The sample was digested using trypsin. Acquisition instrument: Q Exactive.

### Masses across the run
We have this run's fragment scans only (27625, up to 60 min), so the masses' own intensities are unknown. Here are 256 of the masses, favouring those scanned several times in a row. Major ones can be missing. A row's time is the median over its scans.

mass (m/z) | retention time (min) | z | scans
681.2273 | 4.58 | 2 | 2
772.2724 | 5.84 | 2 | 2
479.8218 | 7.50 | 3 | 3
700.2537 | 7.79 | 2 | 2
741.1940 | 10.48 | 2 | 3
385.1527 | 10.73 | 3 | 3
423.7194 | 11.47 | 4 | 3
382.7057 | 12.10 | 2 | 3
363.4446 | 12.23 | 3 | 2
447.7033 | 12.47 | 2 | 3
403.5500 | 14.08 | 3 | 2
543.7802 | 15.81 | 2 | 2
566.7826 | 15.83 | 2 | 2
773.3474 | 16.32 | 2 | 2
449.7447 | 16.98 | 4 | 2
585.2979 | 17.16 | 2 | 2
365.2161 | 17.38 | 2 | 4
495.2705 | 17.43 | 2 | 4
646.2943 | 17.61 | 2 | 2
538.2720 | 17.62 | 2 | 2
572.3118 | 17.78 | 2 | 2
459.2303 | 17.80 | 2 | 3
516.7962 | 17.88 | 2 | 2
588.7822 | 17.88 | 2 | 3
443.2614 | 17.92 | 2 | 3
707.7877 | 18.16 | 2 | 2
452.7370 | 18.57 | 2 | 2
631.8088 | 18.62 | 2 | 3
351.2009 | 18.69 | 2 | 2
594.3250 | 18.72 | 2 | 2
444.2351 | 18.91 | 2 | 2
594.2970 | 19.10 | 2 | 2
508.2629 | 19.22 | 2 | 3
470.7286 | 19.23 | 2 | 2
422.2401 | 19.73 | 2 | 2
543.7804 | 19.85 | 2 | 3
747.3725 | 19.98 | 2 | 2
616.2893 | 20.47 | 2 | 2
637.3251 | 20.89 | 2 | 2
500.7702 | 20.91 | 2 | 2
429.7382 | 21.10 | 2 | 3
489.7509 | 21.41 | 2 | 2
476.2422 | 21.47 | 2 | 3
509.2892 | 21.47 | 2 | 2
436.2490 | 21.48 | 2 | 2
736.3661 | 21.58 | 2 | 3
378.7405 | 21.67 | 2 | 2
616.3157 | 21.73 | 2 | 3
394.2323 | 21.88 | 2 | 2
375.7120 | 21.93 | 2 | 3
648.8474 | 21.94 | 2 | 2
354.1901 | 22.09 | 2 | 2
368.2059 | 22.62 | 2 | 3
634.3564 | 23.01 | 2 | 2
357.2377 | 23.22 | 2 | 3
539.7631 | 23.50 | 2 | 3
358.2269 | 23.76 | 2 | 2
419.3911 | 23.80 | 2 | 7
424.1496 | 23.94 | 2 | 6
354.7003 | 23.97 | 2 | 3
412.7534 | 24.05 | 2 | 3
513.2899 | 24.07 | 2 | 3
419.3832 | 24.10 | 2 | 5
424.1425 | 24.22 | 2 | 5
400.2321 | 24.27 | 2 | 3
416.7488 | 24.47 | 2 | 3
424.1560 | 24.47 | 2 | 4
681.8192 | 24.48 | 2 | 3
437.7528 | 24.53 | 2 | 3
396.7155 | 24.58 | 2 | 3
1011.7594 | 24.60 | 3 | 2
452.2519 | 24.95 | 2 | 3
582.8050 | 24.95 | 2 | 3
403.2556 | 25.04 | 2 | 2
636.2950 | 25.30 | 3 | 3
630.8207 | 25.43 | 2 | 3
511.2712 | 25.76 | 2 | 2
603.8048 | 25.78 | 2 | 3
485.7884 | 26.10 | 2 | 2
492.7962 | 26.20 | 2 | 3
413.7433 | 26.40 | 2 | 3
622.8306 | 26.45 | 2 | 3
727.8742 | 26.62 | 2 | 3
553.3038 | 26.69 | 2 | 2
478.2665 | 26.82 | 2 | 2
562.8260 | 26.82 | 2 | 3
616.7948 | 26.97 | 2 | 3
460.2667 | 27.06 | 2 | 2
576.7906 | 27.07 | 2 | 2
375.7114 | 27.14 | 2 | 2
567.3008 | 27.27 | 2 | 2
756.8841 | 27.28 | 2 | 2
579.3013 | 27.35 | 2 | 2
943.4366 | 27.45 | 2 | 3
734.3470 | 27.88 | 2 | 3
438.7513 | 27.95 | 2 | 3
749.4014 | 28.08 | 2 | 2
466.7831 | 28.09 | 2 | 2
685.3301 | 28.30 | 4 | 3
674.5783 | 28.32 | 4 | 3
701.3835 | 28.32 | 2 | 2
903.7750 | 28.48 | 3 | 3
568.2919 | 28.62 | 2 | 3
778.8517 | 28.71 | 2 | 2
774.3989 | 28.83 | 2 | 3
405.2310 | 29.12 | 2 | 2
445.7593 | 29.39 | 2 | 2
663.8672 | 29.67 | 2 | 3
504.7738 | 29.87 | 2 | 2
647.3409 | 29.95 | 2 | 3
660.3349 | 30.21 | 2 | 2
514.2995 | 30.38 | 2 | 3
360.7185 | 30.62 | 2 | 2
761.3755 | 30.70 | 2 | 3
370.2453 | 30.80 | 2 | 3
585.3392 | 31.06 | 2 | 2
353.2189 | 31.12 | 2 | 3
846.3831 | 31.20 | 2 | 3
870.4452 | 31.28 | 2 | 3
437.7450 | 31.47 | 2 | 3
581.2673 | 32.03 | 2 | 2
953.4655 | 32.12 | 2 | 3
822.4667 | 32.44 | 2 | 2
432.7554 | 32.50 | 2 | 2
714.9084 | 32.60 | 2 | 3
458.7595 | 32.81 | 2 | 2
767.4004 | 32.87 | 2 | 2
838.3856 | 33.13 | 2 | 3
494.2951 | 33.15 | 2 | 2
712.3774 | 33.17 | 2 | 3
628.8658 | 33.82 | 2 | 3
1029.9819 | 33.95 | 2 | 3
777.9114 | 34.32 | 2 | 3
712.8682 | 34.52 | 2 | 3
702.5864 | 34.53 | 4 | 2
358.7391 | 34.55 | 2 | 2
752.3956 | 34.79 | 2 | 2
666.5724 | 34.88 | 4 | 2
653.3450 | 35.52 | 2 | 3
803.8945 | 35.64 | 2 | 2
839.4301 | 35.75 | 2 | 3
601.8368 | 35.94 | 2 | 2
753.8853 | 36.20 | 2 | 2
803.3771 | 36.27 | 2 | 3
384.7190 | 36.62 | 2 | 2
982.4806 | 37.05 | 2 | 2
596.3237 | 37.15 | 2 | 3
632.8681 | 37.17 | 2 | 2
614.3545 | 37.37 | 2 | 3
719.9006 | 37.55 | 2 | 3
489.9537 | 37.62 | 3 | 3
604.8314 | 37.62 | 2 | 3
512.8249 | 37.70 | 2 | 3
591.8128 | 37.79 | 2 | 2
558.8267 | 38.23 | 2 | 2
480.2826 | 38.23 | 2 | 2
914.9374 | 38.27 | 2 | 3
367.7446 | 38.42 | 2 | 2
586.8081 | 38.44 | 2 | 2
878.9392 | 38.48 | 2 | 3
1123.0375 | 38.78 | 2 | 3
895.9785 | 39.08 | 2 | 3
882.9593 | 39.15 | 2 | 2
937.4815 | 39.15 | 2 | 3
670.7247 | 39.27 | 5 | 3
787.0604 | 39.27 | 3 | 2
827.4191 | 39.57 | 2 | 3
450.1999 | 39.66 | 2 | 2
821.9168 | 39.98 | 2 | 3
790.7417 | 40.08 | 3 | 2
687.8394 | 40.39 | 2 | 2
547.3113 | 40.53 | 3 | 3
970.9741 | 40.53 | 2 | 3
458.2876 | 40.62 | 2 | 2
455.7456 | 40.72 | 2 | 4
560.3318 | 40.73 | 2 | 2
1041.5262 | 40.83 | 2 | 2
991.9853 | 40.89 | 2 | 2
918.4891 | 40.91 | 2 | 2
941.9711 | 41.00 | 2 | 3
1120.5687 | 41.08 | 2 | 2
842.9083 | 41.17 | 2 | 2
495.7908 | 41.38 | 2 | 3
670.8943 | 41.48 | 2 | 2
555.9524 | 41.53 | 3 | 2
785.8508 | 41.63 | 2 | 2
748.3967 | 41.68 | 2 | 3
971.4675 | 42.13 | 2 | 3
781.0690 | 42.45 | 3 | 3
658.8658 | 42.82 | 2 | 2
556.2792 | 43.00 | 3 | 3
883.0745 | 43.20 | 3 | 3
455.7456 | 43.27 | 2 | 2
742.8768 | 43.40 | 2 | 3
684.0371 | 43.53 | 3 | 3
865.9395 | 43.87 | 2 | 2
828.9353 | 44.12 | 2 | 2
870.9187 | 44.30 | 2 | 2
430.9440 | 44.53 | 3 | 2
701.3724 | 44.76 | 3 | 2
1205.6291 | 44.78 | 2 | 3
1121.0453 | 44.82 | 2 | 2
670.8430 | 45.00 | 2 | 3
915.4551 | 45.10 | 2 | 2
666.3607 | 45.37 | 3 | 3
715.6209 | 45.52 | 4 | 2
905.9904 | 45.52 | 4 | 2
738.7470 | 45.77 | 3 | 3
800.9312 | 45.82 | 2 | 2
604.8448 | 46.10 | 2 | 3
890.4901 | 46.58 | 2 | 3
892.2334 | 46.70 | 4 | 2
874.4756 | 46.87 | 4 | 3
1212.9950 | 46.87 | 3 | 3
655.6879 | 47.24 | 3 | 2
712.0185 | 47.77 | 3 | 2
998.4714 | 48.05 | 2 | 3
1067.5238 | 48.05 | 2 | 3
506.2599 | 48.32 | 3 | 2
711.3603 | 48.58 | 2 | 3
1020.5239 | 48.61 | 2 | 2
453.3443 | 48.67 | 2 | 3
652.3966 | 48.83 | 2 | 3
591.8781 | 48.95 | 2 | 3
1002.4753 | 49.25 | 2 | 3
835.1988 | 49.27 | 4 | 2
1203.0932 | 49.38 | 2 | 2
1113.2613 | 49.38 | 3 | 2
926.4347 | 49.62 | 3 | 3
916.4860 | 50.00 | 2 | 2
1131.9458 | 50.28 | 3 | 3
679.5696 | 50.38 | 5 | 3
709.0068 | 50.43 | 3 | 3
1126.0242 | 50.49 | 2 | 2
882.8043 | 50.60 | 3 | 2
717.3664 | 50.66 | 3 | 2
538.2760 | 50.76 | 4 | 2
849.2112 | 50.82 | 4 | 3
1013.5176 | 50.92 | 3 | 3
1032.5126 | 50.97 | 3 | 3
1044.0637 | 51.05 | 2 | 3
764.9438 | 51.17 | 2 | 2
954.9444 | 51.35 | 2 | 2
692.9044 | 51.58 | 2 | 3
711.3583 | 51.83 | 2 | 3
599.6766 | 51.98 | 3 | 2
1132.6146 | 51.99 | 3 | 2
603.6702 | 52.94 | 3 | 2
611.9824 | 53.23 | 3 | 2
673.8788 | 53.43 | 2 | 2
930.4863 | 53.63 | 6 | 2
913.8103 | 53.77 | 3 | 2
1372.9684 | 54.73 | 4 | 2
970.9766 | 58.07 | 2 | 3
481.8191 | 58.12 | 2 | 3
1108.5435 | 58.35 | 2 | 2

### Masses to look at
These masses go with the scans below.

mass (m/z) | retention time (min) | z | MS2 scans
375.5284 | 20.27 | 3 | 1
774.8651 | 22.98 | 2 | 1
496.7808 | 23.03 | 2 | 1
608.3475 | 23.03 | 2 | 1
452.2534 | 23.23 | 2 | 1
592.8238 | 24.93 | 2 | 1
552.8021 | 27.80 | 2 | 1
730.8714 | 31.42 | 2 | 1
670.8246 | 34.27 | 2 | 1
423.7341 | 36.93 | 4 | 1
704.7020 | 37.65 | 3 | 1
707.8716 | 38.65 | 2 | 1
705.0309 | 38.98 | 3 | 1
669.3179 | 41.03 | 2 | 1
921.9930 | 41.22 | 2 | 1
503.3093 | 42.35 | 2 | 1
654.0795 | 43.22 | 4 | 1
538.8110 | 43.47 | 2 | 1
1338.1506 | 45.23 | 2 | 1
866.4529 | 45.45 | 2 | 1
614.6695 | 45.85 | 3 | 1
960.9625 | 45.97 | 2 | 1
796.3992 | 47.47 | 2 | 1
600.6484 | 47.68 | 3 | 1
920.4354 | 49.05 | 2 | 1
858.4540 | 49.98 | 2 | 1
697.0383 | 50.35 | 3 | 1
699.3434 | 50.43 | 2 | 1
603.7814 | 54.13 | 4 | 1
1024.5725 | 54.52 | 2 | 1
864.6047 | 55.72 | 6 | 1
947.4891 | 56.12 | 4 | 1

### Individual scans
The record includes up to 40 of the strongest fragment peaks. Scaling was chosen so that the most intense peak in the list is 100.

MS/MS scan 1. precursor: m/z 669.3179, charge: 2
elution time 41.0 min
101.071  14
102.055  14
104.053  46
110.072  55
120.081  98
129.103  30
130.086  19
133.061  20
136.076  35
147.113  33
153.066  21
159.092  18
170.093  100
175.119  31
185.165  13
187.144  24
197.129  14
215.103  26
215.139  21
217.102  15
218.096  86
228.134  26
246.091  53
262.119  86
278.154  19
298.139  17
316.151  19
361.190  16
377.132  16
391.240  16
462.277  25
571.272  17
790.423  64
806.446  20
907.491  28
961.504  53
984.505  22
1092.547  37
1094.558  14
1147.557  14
Matches: {"NMMGAEELALMK": "99%"}
Annotated peaks: 147.113 y1 +K | 278.154 y2 +M | 391.240 y3 +L | 462.277 y4 +A | 961.504 y9 | 1092.547 y10 +M | 246.091 b2 +NM | 377.132 b3 +M | 129.103 y1-H2O | 130.086 y1-NH3 | 218.096 a2 | 102.055 imm(E) | 104.053 imm(M)

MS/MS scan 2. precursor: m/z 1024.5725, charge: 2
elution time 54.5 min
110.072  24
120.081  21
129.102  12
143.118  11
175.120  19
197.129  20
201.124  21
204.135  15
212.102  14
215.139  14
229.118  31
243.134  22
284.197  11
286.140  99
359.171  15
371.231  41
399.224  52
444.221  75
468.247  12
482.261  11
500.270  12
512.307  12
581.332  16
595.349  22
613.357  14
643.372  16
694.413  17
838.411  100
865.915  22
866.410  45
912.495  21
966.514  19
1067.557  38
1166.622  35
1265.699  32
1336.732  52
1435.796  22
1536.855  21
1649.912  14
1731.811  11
Matches: {"DLGILTVAVVTKPFNFEGK": "99%"}
Annotated peaks: 204.135 y2 +GK | 838.411 y7 | 966.514 y8 +K | 1067.557 y9 +T | 1166.622 y10 +V | 1265.699 y11 +V | 1336.732 y12 +A | 1435.796 y13 +V | 1536.855 y14 +T | 1649.912 y15 +L | 229.118 b2 +DL | 286.140 b3 +G | 399.224 b4 +I | 512.307 b5 +L | 613.357 b6 +T | 129.102 y1-H2O | 595.349 b6-H2O | 694.413 b7-H2O | 201.124 a2 | 371.231 a4 | 197.129 internal LT-H2O | 215.139 internal LT | 284.197 internal LGI | 359.171 internal PFN | 120.081 imm(F)

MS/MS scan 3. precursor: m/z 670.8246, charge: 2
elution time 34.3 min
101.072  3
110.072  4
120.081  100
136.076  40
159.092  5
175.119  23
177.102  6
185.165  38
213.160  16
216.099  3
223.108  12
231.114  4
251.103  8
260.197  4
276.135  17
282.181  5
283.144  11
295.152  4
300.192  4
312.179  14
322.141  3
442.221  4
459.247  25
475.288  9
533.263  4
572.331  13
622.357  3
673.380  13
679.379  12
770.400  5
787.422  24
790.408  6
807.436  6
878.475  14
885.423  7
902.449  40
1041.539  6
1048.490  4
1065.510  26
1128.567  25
Matches: {"AGFYDNTIFHR": "99%"}
Annotated peaks: 175.119 y1 +R | 312.179 y2 +H | 459.247 y3 +F | 572.331 y4 +I | 673.380 y5 +T | 787.422 y6 +N | 902.449 y7 +D | 1065.510 y8 +Y | 533.263 y8^2 | 276.135 b3 +AGF | 295.152 y2-NH3 | 442.221 y3-NH3 | 770.400 y6-NH3 | 885.423 y7-NH3 | 1048.490 y8-NH3 | 101.072 a2 | 216.099 internal NT | 110.072 imm(H) | 120.081 imm(F) | 136.076 imm(Y)
Probable co-eluting peptide: IVSYAQGFSQLK/2 at m/z 670.87, with 213.160 b2 | 260.197 y2 | 300.192 b3 | 475.288 y4 | 622.357 y5 | 679.379 y6 | 807.436 y7 | 878.475 y8 | 1041.539 y9 | 1128.567 y10

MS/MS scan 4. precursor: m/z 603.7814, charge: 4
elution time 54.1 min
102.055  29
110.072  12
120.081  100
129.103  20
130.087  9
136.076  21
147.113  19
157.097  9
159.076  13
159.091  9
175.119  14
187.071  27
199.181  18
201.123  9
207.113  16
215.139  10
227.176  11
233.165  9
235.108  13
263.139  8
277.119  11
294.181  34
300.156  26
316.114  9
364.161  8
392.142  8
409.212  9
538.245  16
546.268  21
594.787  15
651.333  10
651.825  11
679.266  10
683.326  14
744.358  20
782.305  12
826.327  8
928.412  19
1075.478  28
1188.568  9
Matches: {"FSFEDAEVGELLFNMHHDFK": "99%"}
Annotated peaks: 147.113 y1 +K | 294.181 y2 +F | 409.212 y3 +D | 546.268 y4 +H | 683.326 y5 +H | 928.412 y7 +NM | 1075.478 y8 +F | 538.245 y8^2 | 1188.568 y9 +L | 594.787 y9^2 | 651.333 y10^2 +L | 744.358 y12^2 +GE | 235.108 b2 +FS | 826.327 b7 | 129.103 y1-H2O | 130.087 y1-NH3 | 364.161 b3-H2O | 679.266 b6-H2O | 207.113 a2 | 157.097 internal VG | 159.076 internal DA-CO | 187.071 internal DA | 199.181 internal LL-CO | 227.176 internal LL | 277.119 internal FE | 300.156 internal AEV | 316.114 internal EDA | 102.055 imm(E) | 110.072 imm(H) | 120.081 imm(F)

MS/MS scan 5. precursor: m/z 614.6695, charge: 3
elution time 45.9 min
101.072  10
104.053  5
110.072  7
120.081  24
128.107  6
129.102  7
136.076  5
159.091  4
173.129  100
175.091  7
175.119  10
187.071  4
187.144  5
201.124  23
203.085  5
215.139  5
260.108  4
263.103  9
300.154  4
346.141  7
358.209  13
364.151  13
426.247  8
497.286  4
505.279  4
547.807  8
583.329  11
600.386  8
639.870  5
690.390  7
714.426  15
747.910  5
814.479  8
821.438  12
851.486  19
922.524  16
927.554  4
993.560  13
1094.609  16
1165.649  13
Matches: {"TVFDTLATAAHNGVAVVR": "99%"}
Annotated peaks: 175.119 y1 +R | 600.386 y6 | 714.426 y7 +N | 851.486 y8 +H | 426.247 y8^2 | 922.524 y9 +A | 993.560 y10 +A | 497.286 y10^2 | 1094.609 y11 +T | 547.807 y11^2 | 1165.649 y12 +A | 583.329 y12^2 | 639.870 y13^2 +L | 690.390 y14^2 +T | 747.910 y15^2 +D | 821.438 y16^2 +F | 201.124 b2 +TV | 173.129 a2 | 187.144 internal TL-CO | 215.139 internal TL | 263.103 internal FD | 346.141 internal FDT-H2O | 364.151 internal FDT | 110.072 imm(H) | 120.081 imm(F)

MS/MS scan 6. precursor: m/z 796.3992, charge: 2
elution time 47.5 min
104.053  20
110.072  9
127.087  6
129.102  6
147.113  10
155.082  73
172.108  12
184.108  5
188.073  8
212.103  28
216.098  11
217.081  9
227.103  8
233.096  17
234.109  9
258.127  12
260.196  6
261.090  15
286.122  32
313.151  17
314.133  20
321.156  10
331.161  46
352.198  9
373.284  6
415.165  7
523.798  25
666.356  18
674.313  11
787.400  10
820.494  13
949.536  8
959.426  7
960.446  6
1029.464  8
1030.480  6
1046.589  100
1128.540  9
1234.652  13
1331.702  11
Matches: {"MEPGMPESFNVLLK": "99%"}
Annotated peaks: 147.113 y1 +K | 260.196 y2 +L | 373.284 y3 +L | 820.494 y7 | 949.536 y8 +E | 1046.589 y9 +P | 523.798 y9^2 | 1234.652 y11 +GM | 1331.702 y12 +P | 666.356 y12^2 | 261.090 b2 +ME | 415.165 b4 +PG | 129.102 y1-H2O | 233.096 a2 | 127.087 internal PG-CO | 155.082 internal PG | 217.081 internal ES | 227.103 internal EP | 286.122 internal PGM | 314.133 internal PES | 674.313 internal PESFNV | 104.053 imm(M)

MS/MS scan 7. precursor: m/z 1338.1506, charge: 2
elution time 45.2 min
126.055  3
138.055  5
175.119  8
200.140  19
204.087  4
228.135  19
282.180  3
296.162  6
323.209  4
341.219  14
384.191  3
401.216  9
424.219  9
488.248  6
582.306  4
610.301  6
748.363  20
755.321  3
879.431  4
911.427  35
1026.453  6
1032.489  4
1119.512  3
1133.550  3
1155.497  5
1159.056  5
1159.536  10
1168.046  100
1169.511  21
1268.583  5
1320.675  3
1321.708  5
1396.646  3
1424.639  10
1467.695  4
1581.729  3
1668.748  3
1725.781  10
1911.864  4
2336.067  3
Matches: {"NLLPPTQWGSNAQLEDYPYSPER": "90%"}
Annotated peaks: 175.119 y1 +R | 401.216 y3 +PE | 488.248 y4 +S | 748.363 y6 +PY | 911.427 y7 +Y | 1026.453 y8 +D | 1155.497 y9 +E | 1268.583 y10 +L | 1396.646 y11 +Q | 1581.729 y13 +NA | 1668.748 y14 +S | 1725.781 y15 +G | 1911.864 y16 +W | 1119.512 y19^2 +PTQ | 1168.046 y20^2 +P | 228.135 b2 +NL | 341.219 b3 +L | 384.191 y3-NH3 | 1159.536 y20-NH3^2 | 323.209 b3-H2O | 200.140 a2 | 296.162 internal PPT | 424.219 internal PPTQ | 610.301 internal PPTQW

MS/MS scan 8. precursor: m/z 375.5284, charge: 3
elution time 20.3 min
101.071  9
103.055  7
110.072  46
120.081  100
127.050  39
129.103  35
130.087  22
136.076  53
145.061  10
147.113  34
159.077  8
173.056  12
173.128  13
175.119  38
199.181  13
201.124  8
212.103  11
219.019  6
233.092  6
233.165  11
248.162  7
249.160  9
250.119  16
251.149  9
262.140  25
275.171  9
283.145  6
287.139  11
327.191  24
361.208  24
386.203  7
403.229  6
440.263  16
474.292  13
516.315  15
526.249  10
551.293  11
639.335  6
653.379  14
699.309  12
Matches: {"GDDALHLQGAK": "99%"}
Annotated peaks: 147.113 y1 +K | 275.171 y3 +GA | 403.229 y4 +Q | 516.315 y5 +L | 653.379 y6 +H | 327.191 y6^2 | 173.056 b2 +GD | 129.103 y1-H2O | 130.087 y1-NH3 | 201.124 y2-NH3 | 386.203 y4-NH3 | 145.061 a2 | 101.071 imm(Q) | 110.072 imm(H)

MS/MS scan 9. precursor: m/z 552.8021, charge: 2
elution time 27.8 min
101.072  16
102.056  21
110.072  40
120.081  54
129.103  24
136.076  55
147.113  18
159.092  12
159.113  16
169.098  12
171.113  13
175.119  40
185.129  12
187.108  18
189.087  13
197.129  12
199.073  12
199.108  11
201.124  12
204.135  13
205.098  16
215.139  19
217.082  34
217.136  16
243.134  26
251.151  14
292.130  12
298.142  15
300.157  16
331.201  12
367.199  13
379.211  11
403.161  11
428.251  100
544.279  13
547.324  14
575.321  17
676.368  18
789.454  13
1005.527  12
Matches: {"VSELTFPPSK": "85%", "VTDLTFPPSK": "10%"}
More than one peptide fits the precursor and some of the fragments.
Annotated peaks (best match): 147.113 y1 +K | 331.201 y3 +PS | 428.251 y4 +P | 575.321 y5 +F | 676.368 y6 +T | 789.454 y7 +L | 1005.527 y9 +SE | 187.108 b2 +VS | 129.103 y1-H2O | 169.098 b2-H2O | 298.142 b3-H2O | 159.113 a2 | 102.056 imm(E) | 120.081 imm(F)

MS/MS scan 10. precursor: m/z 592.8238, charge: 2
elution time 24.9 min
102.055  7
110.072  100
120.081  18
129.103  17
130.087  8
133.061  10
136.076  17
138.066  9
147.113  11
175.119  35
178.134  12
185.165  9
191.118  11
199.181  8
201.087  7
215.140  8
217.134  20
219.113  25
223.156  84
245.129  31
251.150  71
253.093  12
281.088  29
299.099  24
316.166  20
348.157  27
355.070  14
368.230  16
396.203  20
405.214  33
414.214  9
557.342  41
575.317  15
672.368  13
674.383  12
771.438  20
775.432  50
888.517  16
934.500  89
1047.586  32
Matches: {"HLYVDTAPIR": "99%"}
Annotated peaks: 175.119 y1 +R | 557.342 y5 | 672.368 y6 +D | 771.438 y7 +V | 934.500 y8 +Y | 1047.586 y9 +L | 251.150 b2 +HL | 414.214 b3 +Y | 368.230 y3-NH3 | 396.203 b3-H2O | 223.156 a2 | 110.072 imm(H) | 136.076 imm(Y)

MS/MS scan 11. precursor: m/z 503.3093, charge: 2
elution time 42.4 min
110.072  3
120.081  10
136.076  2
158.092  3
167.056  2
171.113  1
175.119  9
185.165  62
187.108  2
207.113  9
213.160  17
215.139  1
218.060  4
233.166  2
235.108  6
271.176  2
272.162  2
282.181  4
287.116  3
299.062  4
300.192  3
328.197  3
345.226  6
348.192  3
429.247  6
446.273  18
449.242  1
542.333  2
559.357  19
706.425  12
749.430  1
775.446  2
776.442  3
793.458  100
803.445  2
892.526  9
Matches: {"LVSFITGLR": "99%"}
Annotated peaks: 175.119 y1 +R | 345.226 y3 +GL | 446.273 y4 +T | 559.357 y5 +I | 706.425 y6 +F | 793.458 y7 +S | 892.526 y8 +V | 213.160 b2 +LV | 300.192 b3 +S | 158.092 y1-NH3 | 271.176 y2-NH3 | 328.197 y3-NH3 | 775.446 y7-H2O | 282.181 b3-H2O | 429.247 b4-H2O | 542.333 b5-H2O | 185.165 a2 | 171.113 internal GL | 187.108 internal VS | 207.113 internal SF-CO | 215.139 internal IT | 235.108 internal SF | 272.162 internal ITG | 348.192 internal SFI | 449.242 internal SFIT | 120.081 imm(F)

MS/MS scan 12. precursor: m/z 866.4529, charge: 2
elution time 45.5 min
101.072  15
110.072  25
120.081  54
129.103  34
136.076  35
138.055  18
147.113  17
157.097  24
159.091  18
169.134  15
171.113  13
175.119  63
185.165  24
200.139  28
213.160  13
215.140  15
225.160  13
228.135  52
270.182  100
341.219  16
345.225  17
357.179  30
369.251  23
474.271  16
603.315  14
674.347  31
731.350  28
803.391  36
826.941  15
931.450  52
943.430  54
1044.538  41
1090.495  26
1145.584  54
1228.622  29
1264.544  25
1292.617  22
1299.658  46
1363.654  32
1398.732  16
Matches: {"GVIVAM(+15.99)TLQEAEEAVR": "99%"}
Annotated peaks: 175.119 y1 +R | 345.225 y3 +AV | 474.271 y4 +E | 603.315 y5 +E | 674.347 y6 +A | 803.391 y7 +E | 931.450 y8 +Q | 1044.538 y9 +L | 1145.584 y10 +T | 1292.617 y11 +M(+15.99) | 1363.654 y12 +A | 157.097 b2 +GV | 270.182 b3 +I | 369.251 b4 +V | 1228.622 y11-CH4SO | 1299.658 y12-CH4SO | 1398.732 y13-CH4SO | 129.103 a2 | 171.113 internal VA | 185.165 internal VI-CO | 213.160 internal VI | 215.140 internal TL | 101.072 imm(Q)

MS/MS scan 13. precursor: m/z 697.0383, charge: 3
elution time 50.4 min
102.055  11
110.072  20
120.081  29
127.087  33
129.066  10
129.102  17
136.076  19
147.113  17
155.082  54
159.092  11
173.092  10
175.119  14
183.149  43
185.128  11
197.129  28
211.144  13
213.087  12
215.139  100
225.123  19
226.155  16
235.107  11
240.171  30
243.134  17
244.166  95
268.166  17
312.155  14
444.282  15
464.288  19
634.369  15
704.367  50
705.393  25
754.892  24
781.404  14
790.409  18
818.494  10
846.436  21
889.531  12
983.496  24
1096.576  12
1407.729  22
Matches: {"EIGPIATPDVLHWTDSLPK": "99%"}
Annotated peaks: 147.113 y1 +K | 244.166 y2 +P | 444.282 y4 +SL | 846.436 y7 +WTD | 983.496 y8 +H | 1096.576 y9 +L | 1407.729 y12 +PDV | 704.367 y12^2 | 754.892 y13^2 +T | 790.409 y14^2 +A | 243.134 b2 +EI | 129.102 y1-H2O | 226.155 y2-H2O | 781.404 y14-H2O^2 | 225.123 b2-H2O | 102.055 a1 | 215.139 a2 | 127.087 internal GP-CO | 155.082 internal GP | 173.092 internal AT | 183.149 internal PI-CO | 185.128 internal IA | 211.144 internal PI | 213.087 internal PD | 268.166 internal IGP | 312.155 internal PDV | 110.072 imm(H) | 159.092 imm(W)

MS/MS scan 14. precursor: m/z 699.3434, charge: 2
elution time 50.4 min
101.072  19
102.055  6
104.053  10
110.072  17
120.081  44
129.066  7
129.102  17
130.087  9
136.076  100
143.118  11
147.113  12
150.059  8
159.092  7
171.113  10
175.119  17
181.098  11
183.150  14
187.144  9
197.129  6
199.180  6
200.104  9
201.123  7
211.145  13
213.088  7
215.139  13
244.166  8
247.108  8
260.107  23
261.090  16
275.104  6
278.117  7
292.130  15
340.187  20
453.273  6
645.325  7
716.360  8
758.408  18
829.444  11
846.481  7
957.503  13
Matches: {"LPLESFAAQYQM": "99%"}
Annotated peaks: 150.059 y1 +M | 278.117 y2 +Q | 211.145 b2 +LP | 453.273 b4 +LE | 758.408 b7 +SFA | 829.444 b8 +A | 957.503 b9 +Q | 260.107 y2-H2O | 261.090 y2-NH3 | 183.150 a2 | 200.104 internal AQ | 292.130 internal QY | 340.187 internal PLE | 645.325 internal PLESFA | 101.072 imm(Q) | 102.055 imm(E) | 104.053 imm(M) | 120.081 imm(F) | 136.076 imm(Y)

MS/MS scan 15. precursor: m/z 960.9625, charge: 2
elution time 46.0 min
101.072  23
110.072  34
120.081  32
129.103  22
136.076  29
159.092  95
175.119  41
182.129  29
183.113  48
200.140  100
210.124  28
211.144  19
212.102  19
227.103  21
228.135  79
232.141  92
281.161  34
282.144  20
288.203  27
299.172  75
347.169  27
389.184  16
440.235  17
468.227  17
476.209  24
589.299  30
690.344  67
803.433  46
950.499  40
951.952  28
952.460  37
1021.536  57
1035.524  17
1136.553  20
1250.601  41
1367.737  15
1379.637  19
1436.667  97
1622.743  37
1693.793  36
Matches: {"QVAWGENDAFITLEDGR": "99%"}
Annotated peaks: 175.119 y1 +R | 232.141 y2 +G | 347.169 y3 +D | 476.209 y4 +E | 589.299 y5 +L | 690.344 y6 +T | 803.433 y7 +I | 950.499 y8 +F | 1021.536 y9 +A | 1136.553 y10 +D | 1250.601 y11 +N | 1379.637 y12 +E | 1436.667 y13 +G | 1622.743 y14 +W | 1693.793 y15 +A | 228.135 b2 +QV | 299.172 b3 +A | 210.124 b2-H2O | 281.161 b3-H2O | 282.144 b3-NH3 | 468.227 b4-NH3 | 101.072 a1 | 200.140 a2 | 951.952 parent-H2O^2 | 952.460 parent-NH3^2 | 120.081 imm(F) | 159.092 imm(W)

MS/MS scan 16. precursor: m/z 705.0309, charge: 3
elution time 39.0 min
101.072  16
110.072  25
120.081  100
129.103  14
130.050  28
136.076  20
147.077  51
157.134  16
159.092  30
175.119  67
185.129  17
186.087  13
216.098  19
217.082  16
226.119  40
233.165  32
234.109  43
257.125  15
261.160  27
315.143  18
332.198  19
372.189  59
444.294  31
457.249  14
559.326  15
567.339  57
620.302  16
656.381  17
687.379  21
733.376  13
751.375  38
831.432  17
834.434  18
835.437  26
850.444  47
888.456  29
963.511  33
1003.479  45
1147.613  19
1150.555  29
Matches: {"GLLHSDQVLFN(+0.98)GGSQDGLVR": "90%"}
Annotated peaks: 175.119 y1 +R | 444.294 y4 +GLV | 559.326 y5 +D | 687.379 y6 +Q | 831.432 y8 +GS | 888.456 y9 +G | 1003.479 y10 +N(+0.98) | 1150.555 y11 +F | 751.375 b7 | 850.444 b8 +V | 216.098 internal SQ | 233.165 internal LF-CO | 261.160 internal LF | 101.072 imm(Q) | 110.072 imm(H) | 120.081 imm(F)

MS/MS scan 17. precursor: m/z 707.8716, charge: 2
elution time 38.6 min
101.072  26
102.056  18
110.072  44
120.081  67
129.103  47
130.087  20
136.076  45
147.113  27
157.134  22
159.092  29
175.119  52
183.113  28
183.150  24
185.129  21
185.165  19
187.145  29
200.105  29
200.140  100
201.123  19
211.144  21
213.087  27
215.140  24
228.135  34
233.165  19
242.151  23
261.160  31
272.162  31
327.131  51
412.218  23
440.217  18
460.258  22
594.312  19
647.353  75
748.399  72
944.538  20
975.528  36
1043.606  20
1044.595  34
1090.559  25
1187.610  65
Matches: {"NLPDNITPEFVR": "99%"}
Annotated peaks: 175.119 y1 +R | 647.353 y5 | 748.399 y6 +T | 975.528 y8 +NI | 1090.559 y9 +D | 1187.610 y10 +P | 594.312 y10^2 | 228.135 b2 +NL | 440.217 b4 +PD | 200.140 a2 | 412.218 a4 | 183.150 internal LP-CO | 187.145 internal IT-CO | 211.144 internal LP | 213.087 internal PD | 215.140 internal IT | 327.131 internal PDN | 102.056 imm(E) | 120.081 imm(F)

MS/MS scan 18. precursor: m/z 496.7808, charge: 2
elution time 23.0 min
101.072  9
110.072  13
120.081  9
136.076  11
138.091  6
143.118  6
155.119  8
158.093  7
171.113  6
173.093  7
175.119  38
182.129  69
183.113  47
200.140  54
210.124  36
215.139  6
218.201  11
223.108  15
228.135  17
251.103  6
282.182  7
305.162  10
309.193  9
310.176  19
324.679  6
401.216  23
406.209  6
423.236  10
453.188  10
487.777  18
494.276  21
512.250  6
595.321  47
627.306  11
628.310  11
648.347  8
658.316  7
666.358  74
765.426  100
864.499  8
Matches: {"QVVATATFR": "99%"}
Annotated peaks: 175.119 y1 +R | 423.236 y3 +TF | 494.276 y4 +A | 595.321 y5 +T | 666.358 y6 +A | 765.426 y7 +V | 864.499 y8 +V | 228.135 b2 +QV | 158.093 y1-NH3 | 305.162 y2-NH3 | 406.209 y3-NH3 | 648.347 y6-H2O | 324.679 y6-H2O^2 | 210.124 b2-H2O | 309.193 b3-H2O | 310.176 b3-NH3 | 101.072 a1 | 200.140 a2 | 487.777 parent-H2O^2 | 143.118 internal VA-CO | 171.113 internal VA | 173.093 internal AT | 120.081 imm(F)

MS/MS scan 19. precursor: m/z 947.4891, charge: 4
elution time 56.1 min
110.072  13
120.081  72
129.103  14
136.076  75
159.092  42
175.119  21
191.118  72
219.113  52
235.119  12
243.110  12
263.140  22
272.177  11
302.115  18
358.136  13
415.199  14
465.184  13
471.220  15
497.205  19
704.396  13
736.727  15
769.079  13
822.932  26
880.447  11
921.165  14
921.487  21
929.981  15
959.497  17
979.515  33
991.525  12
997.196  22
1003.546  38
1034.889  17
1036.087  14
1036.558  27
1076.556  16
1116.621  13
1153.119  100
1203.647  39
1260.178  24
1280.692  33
Matches: {"GHHTDIAIILGLAGNMPDTVDIDSIPGFIRDVEQR selected as M+1": "35%"}
Annotated peaks: 175.119 y1 +R | 822.932 y14^2 | 880.447 y15^2 +D | 929.981 y16^2 +V | 415.199 y3-NH3 | 921.487 y16-NH3^2 | 110.072 imm(H) | 120.081 imm(F)

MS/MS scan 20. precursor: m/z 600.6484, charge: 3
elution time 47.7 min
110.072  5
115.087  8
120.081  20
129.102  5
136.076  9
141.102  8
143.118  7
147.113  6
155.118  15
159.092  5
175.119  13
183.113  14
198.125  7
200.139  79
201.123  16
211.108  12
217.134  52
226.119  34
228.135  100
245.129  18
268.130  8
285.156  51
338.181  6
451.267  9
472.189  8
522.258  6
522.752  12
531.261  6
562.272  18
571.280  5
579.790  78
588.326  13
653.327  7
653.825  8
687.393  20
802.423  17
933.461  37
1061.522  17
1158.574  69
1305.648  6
Matches: {"NIGIPFPQMDVHLYR": "99%"}
Annotated peaks: 175.119 y1 +R | 338.181 y2 +Y | 451.267 y3 +L | 588.326 y4 +H | 687.393 y5 +V | 802.423 y6 +D | 933.461 y7 +M | 1061.522 y8 +Q | 531.261 y8^2 | 1158.574 y9 +P | 579.790 y9^2 | 1305.648 y10 +F | 653.327 y10^2 | 228.135 b2 +NI | 285.156 b3 +G | 522.258 y8-H2O^2 | 522.752 y8-NH3^2 | 571.280 y9-NH3^2 | 211.108 b2-NH3 | 268.130 b3-NH3 | 200.139 a2 | 198.125 internal PQ-CO | 217.134 internal PF-CO | 226.119 internal PQ | 245.129 internal PF | 472.189 internal PQMD | 110.072 imm(H) | 120.081 imm(F) | 136.076 imm(Y) | 653.825 y10^2 M+1

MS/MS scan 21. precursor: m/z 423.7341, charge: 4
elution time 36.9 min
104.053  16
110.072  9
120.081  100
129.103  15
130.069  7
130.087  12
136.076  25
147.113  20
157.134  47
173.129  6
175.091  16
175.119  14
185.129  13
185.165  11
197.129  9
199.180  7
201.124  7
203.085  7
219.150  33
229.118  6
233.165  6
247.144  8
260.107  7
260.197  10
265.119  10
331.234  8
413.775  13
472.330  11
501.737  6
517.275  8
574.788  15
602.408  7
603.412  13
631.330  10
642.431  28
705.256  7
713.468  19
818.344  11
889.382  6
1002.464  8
Matches: {"ALFVIDADHEHIAIK": "99%"}
Annotated peaks: 147.113 y1 +K | 260.197 y2 +I | 331.234 y3 +A | 517.275 y9^2 | 574.788 y10^2 +D | 631.330 y11^2 +I | 185.129 b2 +AL | 129.103 y1-H2O | 130.087 y1-NH3 | 157.134 a2 | 201.124 internal ID-CO | 219.150 internal FV-CO | 229.118 internal ID | 247.144 internal FV | 110.072 imm(H) | 120.081 imm(F)

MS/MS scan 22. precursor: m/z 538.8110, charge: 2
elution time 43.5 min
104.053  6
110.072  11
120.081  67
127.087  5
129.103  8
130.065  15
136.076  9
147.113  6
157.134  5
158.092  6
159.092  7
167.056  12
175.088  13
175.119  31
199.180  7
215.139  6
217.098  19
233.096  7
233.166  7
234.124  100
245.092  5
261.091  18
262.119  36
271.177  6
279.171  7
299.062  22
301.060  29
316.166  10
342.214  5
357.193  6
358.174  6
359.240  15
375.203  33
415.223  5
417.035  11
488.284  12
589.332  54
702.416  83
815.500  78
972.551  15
Matches: {"NFLLTEALR": "99%"}
Annotated peaks: 175.119 y1 +R | 359.240 y3 +AL | 702.416 y6 +LTE | 815.500 y7 +L | 262.119 b2 +NF | 375.203 b3 +L | 488.284 b4 +L | 589.332 b5 +T | 158.092 y1-NH3 | 271.177 y2-NH3 | 342.214 y3-NH3 | 245.092 b2-NH3 | 357.193 b3-H2O | 358.174 b3-NH3 | 234.124 a2 | 215.139 internal LT | 415.223 internal LTEA | 120.081 imm(F)

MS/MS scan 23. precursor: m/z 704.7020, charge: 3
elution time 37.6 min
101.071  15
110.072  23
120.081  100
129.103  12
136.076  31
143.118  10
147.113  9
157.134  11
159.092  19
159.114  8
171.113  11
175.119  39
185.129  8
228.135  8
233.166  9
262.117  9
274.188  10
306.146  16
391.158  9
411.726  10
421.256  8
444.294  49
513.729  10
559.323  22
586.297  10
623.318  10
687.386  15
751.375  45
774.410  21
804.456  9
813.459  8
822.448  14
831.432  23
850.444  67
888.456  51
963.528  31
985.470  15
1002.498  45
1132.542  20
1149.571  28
Compared with scan 16, the neutral mass is about 0.99 Da lighter. Recurring here: scan 16's b7, b8, y1, y4, y5, y6, y8 and y9. Moved by the same mass: scan 16's y10 to 1002.498, y11 to 1149.571.
Matches: {"GLLHSDQVLFNGGSQDGLVR": "99%"}
Annotated peaks: 175.119 y1 +R | 274.188 y2 +V | 444.294 y4 +GL | 559.323 y5 +D | 687.386 y6 +Q | 774.410 y7 +S | 831.432 y8 +G | 888.456 y9 +G | 1002.498 y10 +N | 1149.571 y11 +F | 171.113 b2 +GL | 421.256 b4 +LH | 623.318 b6 +SD | 751.375 b7 +Q | 850.444 b8 +V | 963.528 b9 +L | 985.470 y10-NH3 | 1132.542 y11-NH3 | 143.118 a2 | 822.448 a8 | 228.135 internal QV | 262.117 internal FN | 101.071 imm(Q) | 110.072 imm(H) | 120.081 imm(F)

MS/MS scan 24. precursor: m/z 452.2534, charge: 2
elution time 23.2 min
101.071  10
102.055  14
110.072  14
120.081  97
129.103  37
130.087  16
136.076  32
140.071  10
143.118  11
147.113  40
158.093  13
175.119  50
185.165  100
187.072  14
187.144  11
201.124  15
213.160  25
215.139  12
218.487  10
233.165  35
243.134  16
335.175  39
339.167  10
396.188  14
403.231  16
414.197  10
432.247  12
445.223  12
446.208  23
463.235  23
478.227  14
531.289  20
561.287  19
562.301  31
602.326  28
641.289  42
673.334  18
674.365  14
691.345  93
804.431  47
Matches: {"VLEVQGMK": "50%", "VIEVQGMK": "50%"}
The sequence fits with Ile and with Leu.
Annotated peaks (best match): 147.113 y1 +K | 335.175 y3 +GM | 463.235 y4 +Q | 562.301 y5 +V | 691.345 y6 +E | 804.431 y7 +L | 213.160 b2 +VL | 129.103 y1-H2O | 130.087 y1-NH3 | 445.223 y4-H2O | 446.208 y4-NH3 | 673.334 y6-H2O | 185.165 a2 | 215.139 internal LE-CO | 243.134 internal LE | 414.197 internal EVQG | 101.071 imm(Q) | 102.055 imm(E)

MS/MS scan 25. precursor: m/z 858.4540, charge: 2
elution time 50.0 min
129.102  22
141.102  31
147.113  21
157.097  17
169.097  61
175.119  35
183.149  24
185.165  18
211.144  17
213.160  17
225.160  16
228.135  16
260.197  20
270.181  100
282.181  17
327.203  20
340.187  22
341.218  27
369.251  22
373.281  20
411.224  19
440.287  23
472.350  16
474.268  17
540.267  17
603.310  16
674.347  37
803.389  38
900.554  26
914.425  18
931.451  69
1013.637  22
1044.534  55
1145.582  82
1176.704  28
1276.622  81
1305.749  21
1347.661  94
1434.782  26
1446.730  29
Against scan 12, the neutral mass is about 16.00 Da lighter. The peaks in common include scan 12's y1, y4, y5, y6, y7, y8, y9 and y10. Moved by the same mass: scan 12's y11 to 1276.622, y12 to 1347.661.
Matches: {"GVIVAMTLQEAEEAVR": "99%"}
Annotated peaks: 175.119 y1 +R | 474.268 y4 +EAV | 603.310 y5 +E | 674.347 y6 +A | 803.389 y7 +E | 931.451 y8 +Q | 1044.534 y9 +L | 1145.582 y10 +T | 1276.622 y11 +M | 1347.661 y12 +A | 1446.730 y13 +V | 157.097 b2 +GV | 270.181 b3 +I | 369.251 b4 +V | 440.287 b5 +A | 914.425 y8-NH3 | 129.102 a2 | 185.165 internal VI-CO | 213.160 internal VI
Probable co-eluting peptide: APIEEYLNSNIVLLK/2 at m/z 858.48, with 147.113 y1 | 169.097 b2 | 260.197 y2 | 282.181 b3 | 373.281 y3 | 411.224 b4 | 472.350 y4 | 540.267 b5 | 900.554 y8 | 1013.637 y9 | 1176.704 y10 | 1305.749 y11 | 1434.782 y12

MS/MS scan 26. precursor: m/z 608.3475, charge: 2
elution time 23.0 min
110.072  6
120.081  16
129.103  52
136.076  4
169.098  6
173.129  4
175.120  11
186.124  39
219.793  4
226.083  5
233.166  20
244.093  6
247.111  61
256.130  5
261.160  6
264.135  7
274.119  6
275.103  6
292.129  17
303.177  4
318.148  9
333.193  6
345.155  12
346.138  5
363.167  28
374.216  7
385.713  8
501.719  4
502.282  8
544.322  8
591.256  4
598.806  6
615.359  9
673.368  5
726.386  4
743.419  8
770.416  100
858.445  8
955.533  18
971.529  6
Matches: {"LFGKPEIAGQR": "99%"}
Annotated peaks: 175.120 y1 +R | 303.177 y2 +Q | 544.322 y5 +IAG | 673.368 y6 +E | 770.416 y7 +P | 385.713 y7^2 | 955.533 y9 +GK | 261.160 b2 +LF | 233.166 a2 | 333.193 internal FGK | 120.081 imm(F)

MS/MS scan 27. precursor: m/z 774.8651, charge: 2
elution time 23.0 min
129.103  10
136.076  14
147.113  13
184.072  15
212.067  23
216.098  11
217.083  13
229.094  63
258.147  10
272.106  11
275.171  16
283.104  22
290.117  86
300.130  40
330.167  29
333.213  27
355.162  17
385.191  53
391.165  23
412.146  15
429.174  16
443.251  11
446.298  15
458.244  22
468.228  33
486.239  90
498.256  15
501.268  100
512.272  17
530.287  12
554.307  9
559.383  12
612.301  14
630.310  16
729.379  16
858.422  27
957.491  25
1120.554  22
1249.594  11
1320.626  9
Matches: {"NNAEYVEVEPEQK": "99%"}
Annotated peaks: 147.113 y1 +K | 275.171 y2 +Q | 501.268 y4 +PE | 630.310 y5 +E | 729.379 y6 +V | 858.422 y7 +E | 957.491 y8 +V | 1120.554 y9 +Y | 1249.594 y10 +E | 1320.626 y11 +A | 229.094 b2 +NN | 300.130 b3 +A | 429.174 b4 +E | 129.103 y1-H2O | 258.147 y2-NH3 | 612.301 y5-H2O | 212.067 b2-NH3 | 283.104 b3-NH3 | 412.146 b4-NH3 | 355.162 internal PEQ | 136.076 imm(Y)

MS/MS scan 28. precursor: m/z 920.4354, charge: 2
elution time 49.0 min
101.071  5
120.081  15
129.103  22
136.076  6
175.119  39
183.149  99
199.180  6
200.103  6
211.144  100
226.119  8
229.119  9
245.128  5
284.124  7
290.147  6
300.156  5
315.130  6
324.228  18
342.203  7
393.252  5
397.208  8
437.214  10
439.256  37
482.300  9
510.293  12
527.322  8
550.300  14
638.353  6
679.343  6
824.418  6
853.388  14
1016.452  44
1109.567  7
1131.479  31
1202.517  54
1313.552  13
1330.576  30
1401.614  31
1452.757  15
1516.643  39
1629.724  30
Matches: {"PLLDAQADYC(+71.04)ELFDR": "99%"}
Annotated peaks: 175.119 y1 +R | 290.147 y2 +D | 437.214 y3 +F | 550.300 y4 +L | 679.343 y5 +E | 853.388 y6 +C(+71.04) | 1016.452 y7 +Y | 1131.479 y8 +D | 1202.517 y9 +A | 1330.576 y10 +Q | 1401.614 y11 +A | 1516.643 y12 +D | 1629.724 y13 +L | 211.144 b2 +PL | 324.228 b3 +L | 439.256 b4 +D | 510.293 b5 +A | 638.353 b6 +Q | 824.418 b8 +AD | 1313.552 y10-NH3 | 183.149 a2 | 482.300 a5 | 200.103 internal AQ | 229.119 internal LD | 300.156 internal LDA | 315.130 internal DAQ | 342.203 internal LLD | 101.071 imm(Q) | 120.081 imm(F) | 136.076 imm(Y)

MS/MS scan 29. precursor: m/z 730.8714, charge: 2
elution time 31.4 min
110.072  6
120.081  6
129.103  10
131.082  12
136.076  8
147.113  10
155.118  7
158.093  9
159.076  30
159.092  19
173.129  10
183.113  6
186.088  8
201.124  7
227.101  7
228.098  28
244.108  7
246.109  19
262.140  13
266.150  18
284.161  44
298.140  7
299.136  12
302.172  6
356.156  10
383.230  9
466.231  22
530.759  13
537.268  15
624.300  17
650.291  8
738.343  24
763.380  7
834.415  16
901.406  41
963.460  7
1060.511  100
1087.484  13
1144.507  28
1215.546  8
Matches: {"ISTVPEAIEMQSR": "90%"}
Annotated peaks: 650.291 y5 | 763.380 y6 +I | 834.415 y7 +A | 963.460 y8 +E | 1060.511 y9 +P | 530.759 y9^2 | 201.124 b2 +IS | 302.172 b3 +T | 158.093 y1-NH3 | 183.113 b2-H2O | 284.161 b3-H2O | 383.230 b4-H2O | 173.129 a2 | 298.140 internal PEA
Probable co-eluting peptide: TGSAGWYNSAGFDK/2 at m/z 730.83, with 147.113 y1 | 159.076 b2 | 246.109 b3 | 262.140 y2 | 466.231 y4 | 537.268 y5 | 624.300 y6 | 738.343 y7 | 901.406 y8 | 1087.484 y9 | 1144.507 y10 | 1215.546 y11

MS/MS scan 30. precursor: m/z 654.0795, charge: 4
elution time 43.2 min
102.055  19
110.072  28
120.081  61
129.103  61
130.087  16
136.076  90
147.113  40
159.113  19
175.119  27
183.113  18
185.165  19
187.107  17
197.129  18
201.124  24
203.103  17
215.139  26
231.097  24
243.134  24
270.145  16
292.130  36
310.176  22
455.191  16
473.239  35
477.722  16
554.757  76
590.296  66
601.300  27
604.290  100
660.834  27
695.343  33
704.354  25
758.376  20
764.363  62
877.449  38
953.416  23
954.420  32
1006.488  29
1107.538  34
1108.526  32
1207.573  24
Matches: {"KEFAPHEDPGVISVTEIYQYYK": "99%"}
Annotated peaks: 147.113 y1 +K | 310.176 y2 +Y | 473.239 y3 +Y | 601.300 y4 +Q | 764.363 y5 +Y | 877.449 y6 +I | 1006.488 y7 +E | 1107.538 y8 +T | 477.722 b8^2 | 554.757 b10^2 +PG | 1207.573 b11 +V | 604.290 b11^2 | 660.834 b12^2 +I | 704.354 b13^2 +S | 129.103 y1-H2O | 130.087 y1-NH3 | 695.343 b13-H2O^2 | 159.113 internal SV-CO | 183.113 internal IS-H2O | 187.107 internal SV | 201.124 internal IS | 203.103 internal TE-CO | 215.139 internal EI-CO | 231.097 internal TE | 243.134 internal EI | 292.130 internal YQ | 455.191 internal YQY | 102.055 imm(E) | 110.072 imm(H) | 120.081 imm(F) | 136.076 imm(Y)

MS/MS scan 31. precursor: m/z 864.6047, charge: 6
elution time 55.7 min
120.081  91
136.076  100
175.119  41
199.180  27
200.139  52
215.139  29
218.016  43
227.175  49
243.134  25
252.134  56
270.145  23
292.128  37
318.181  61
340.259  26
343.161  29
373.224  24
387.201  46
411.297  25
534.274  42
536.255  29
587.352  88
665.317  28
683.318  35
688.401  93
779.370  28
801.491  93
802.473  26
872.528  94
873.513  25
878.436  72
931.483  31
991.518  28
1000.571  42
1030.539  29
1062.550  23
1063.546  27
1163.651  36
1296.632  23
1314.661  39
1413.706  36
Matches: no reliable match

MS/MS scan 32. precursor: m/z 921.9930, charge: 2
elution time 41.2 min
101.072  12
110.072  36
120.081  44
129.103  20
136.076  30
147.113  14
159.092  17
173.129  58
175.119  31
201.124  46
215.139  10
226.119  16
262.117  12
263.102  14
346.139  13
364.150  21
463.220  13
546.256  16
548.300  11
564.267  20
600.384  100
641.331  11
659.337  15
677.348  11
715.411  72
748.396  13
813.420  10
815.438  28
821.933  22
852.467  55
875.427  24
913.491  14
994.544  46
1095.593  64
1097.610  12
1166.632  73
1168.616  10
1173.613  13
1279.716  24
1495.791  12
Compared with scan 5, the neutral mass is about 0.98 Da heavier. Recurring here: scan 5's b2, y1 and y6. Shifted by that mass, divided by the ion's charge: that scan's y7 to 715.411, y8 to 852.467, y10 to 994.544, y11 to 1095.593, y11^2 to 548.300.
Matches: {"TVFDTLATAAHN(+0.98)GVAVVR": "99%"}
Annotated peaks: 175.119 y1 +R | 600.384 y6 | 715.411 y7 +N(+0.98) | 852.467 y8 +H | 994.544 y10 +AA | 1095.593 y11 +T | 548.300 y11^2 | 1166.632 y12 +A | 1279.716 y13 +L | 1495.791 y15 +DT | 821.933 y16^2 +F | 201.124 b2 +TV | 463.220 b4 +FD | 564.267 b5 +T | 677.348 b6 +L | 748.396 b7 +A | 813.420 y16-NH3^2 | 546.256 b5-H2O | 659.337 b6-H2O | 173.129 a2 | 215.139 internal TL | 263.102 internal FD | 346.139 internal FDT-H2O | 364.150 internal FDT | 110.072 imm(H) | 120.081 imm(F)

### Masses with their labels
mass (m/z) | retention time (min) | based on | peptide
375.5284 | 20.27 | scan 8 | GDDALHLQGAK
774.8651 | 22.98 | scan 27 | NNAEYVEVEPEQK
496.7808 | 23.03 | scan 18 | QVVATATFR
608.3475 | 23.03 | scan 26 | LFGKPEIAGQR
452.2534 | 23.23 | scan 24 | VLEVQGMK (I or L uncertain)
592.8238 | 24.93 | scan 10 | HLYVDTAPIR
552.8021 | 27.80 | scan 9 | VSELTFPPSK
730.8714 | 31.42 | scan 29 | ISTVPEAIEMQSR
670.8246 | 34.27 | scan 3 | AGFYDNTIFHR
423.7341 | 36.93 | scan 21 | ALFVIDADHEHIAIK
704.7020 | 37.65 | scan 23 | GLLHSDQVLFNGGSQDGLVR
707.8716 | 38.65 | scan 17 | NLPDNITPEFVR
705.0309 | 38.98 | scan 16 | GLLHSDQVLFN(+0.98)GGSQDGLVR
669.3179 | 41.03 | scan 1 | NMMGAEELALMK
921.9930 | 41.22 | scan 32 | TVFDTLATAAHN(+0.98)GVAVVR
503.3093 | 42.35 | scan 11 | LVSFITGLR
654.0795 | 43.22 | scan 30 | KEFAPHEDPGVISVTEIYQYYK
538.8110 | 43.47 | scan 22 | NFLLTEALR
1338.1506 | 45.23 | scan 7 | NLLPPTQWGSNAQLEDYPYSPER
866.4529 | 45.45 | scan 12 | GVIVAM(+15.99)TLQEAEEAVR
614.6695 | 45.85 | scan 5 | TVFDTLATAAHNGVAVVR
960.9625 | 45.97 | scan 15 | QVAWGENDAFITLEDGR
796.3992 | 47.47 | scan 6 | MEPGMPESFNVLLK
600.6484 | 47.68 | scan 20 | NIGIPFPQMDVHLYR
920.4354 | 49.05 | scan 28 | PLLDAQADYC(+71.04)ELFDR
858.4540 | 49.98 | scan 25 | GVIVAMTLQEAEEAVR
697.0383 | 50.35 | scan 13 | EIGPIATPDVLHWTDSLPK
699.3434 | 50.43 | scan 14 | LPLESFAAQYQM
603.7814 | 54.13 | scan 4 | FSFEDAEVGELLFNMHHDFK
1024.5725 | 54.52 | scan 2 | DLGILTVAVVTKPFNFEGK
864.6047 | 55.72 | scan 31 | unassigned
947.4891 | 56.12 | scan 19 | GHHTDIAIILGLAGNMPDTVDIDSIPGFIRDVEQR selected as M+1 (only a guess)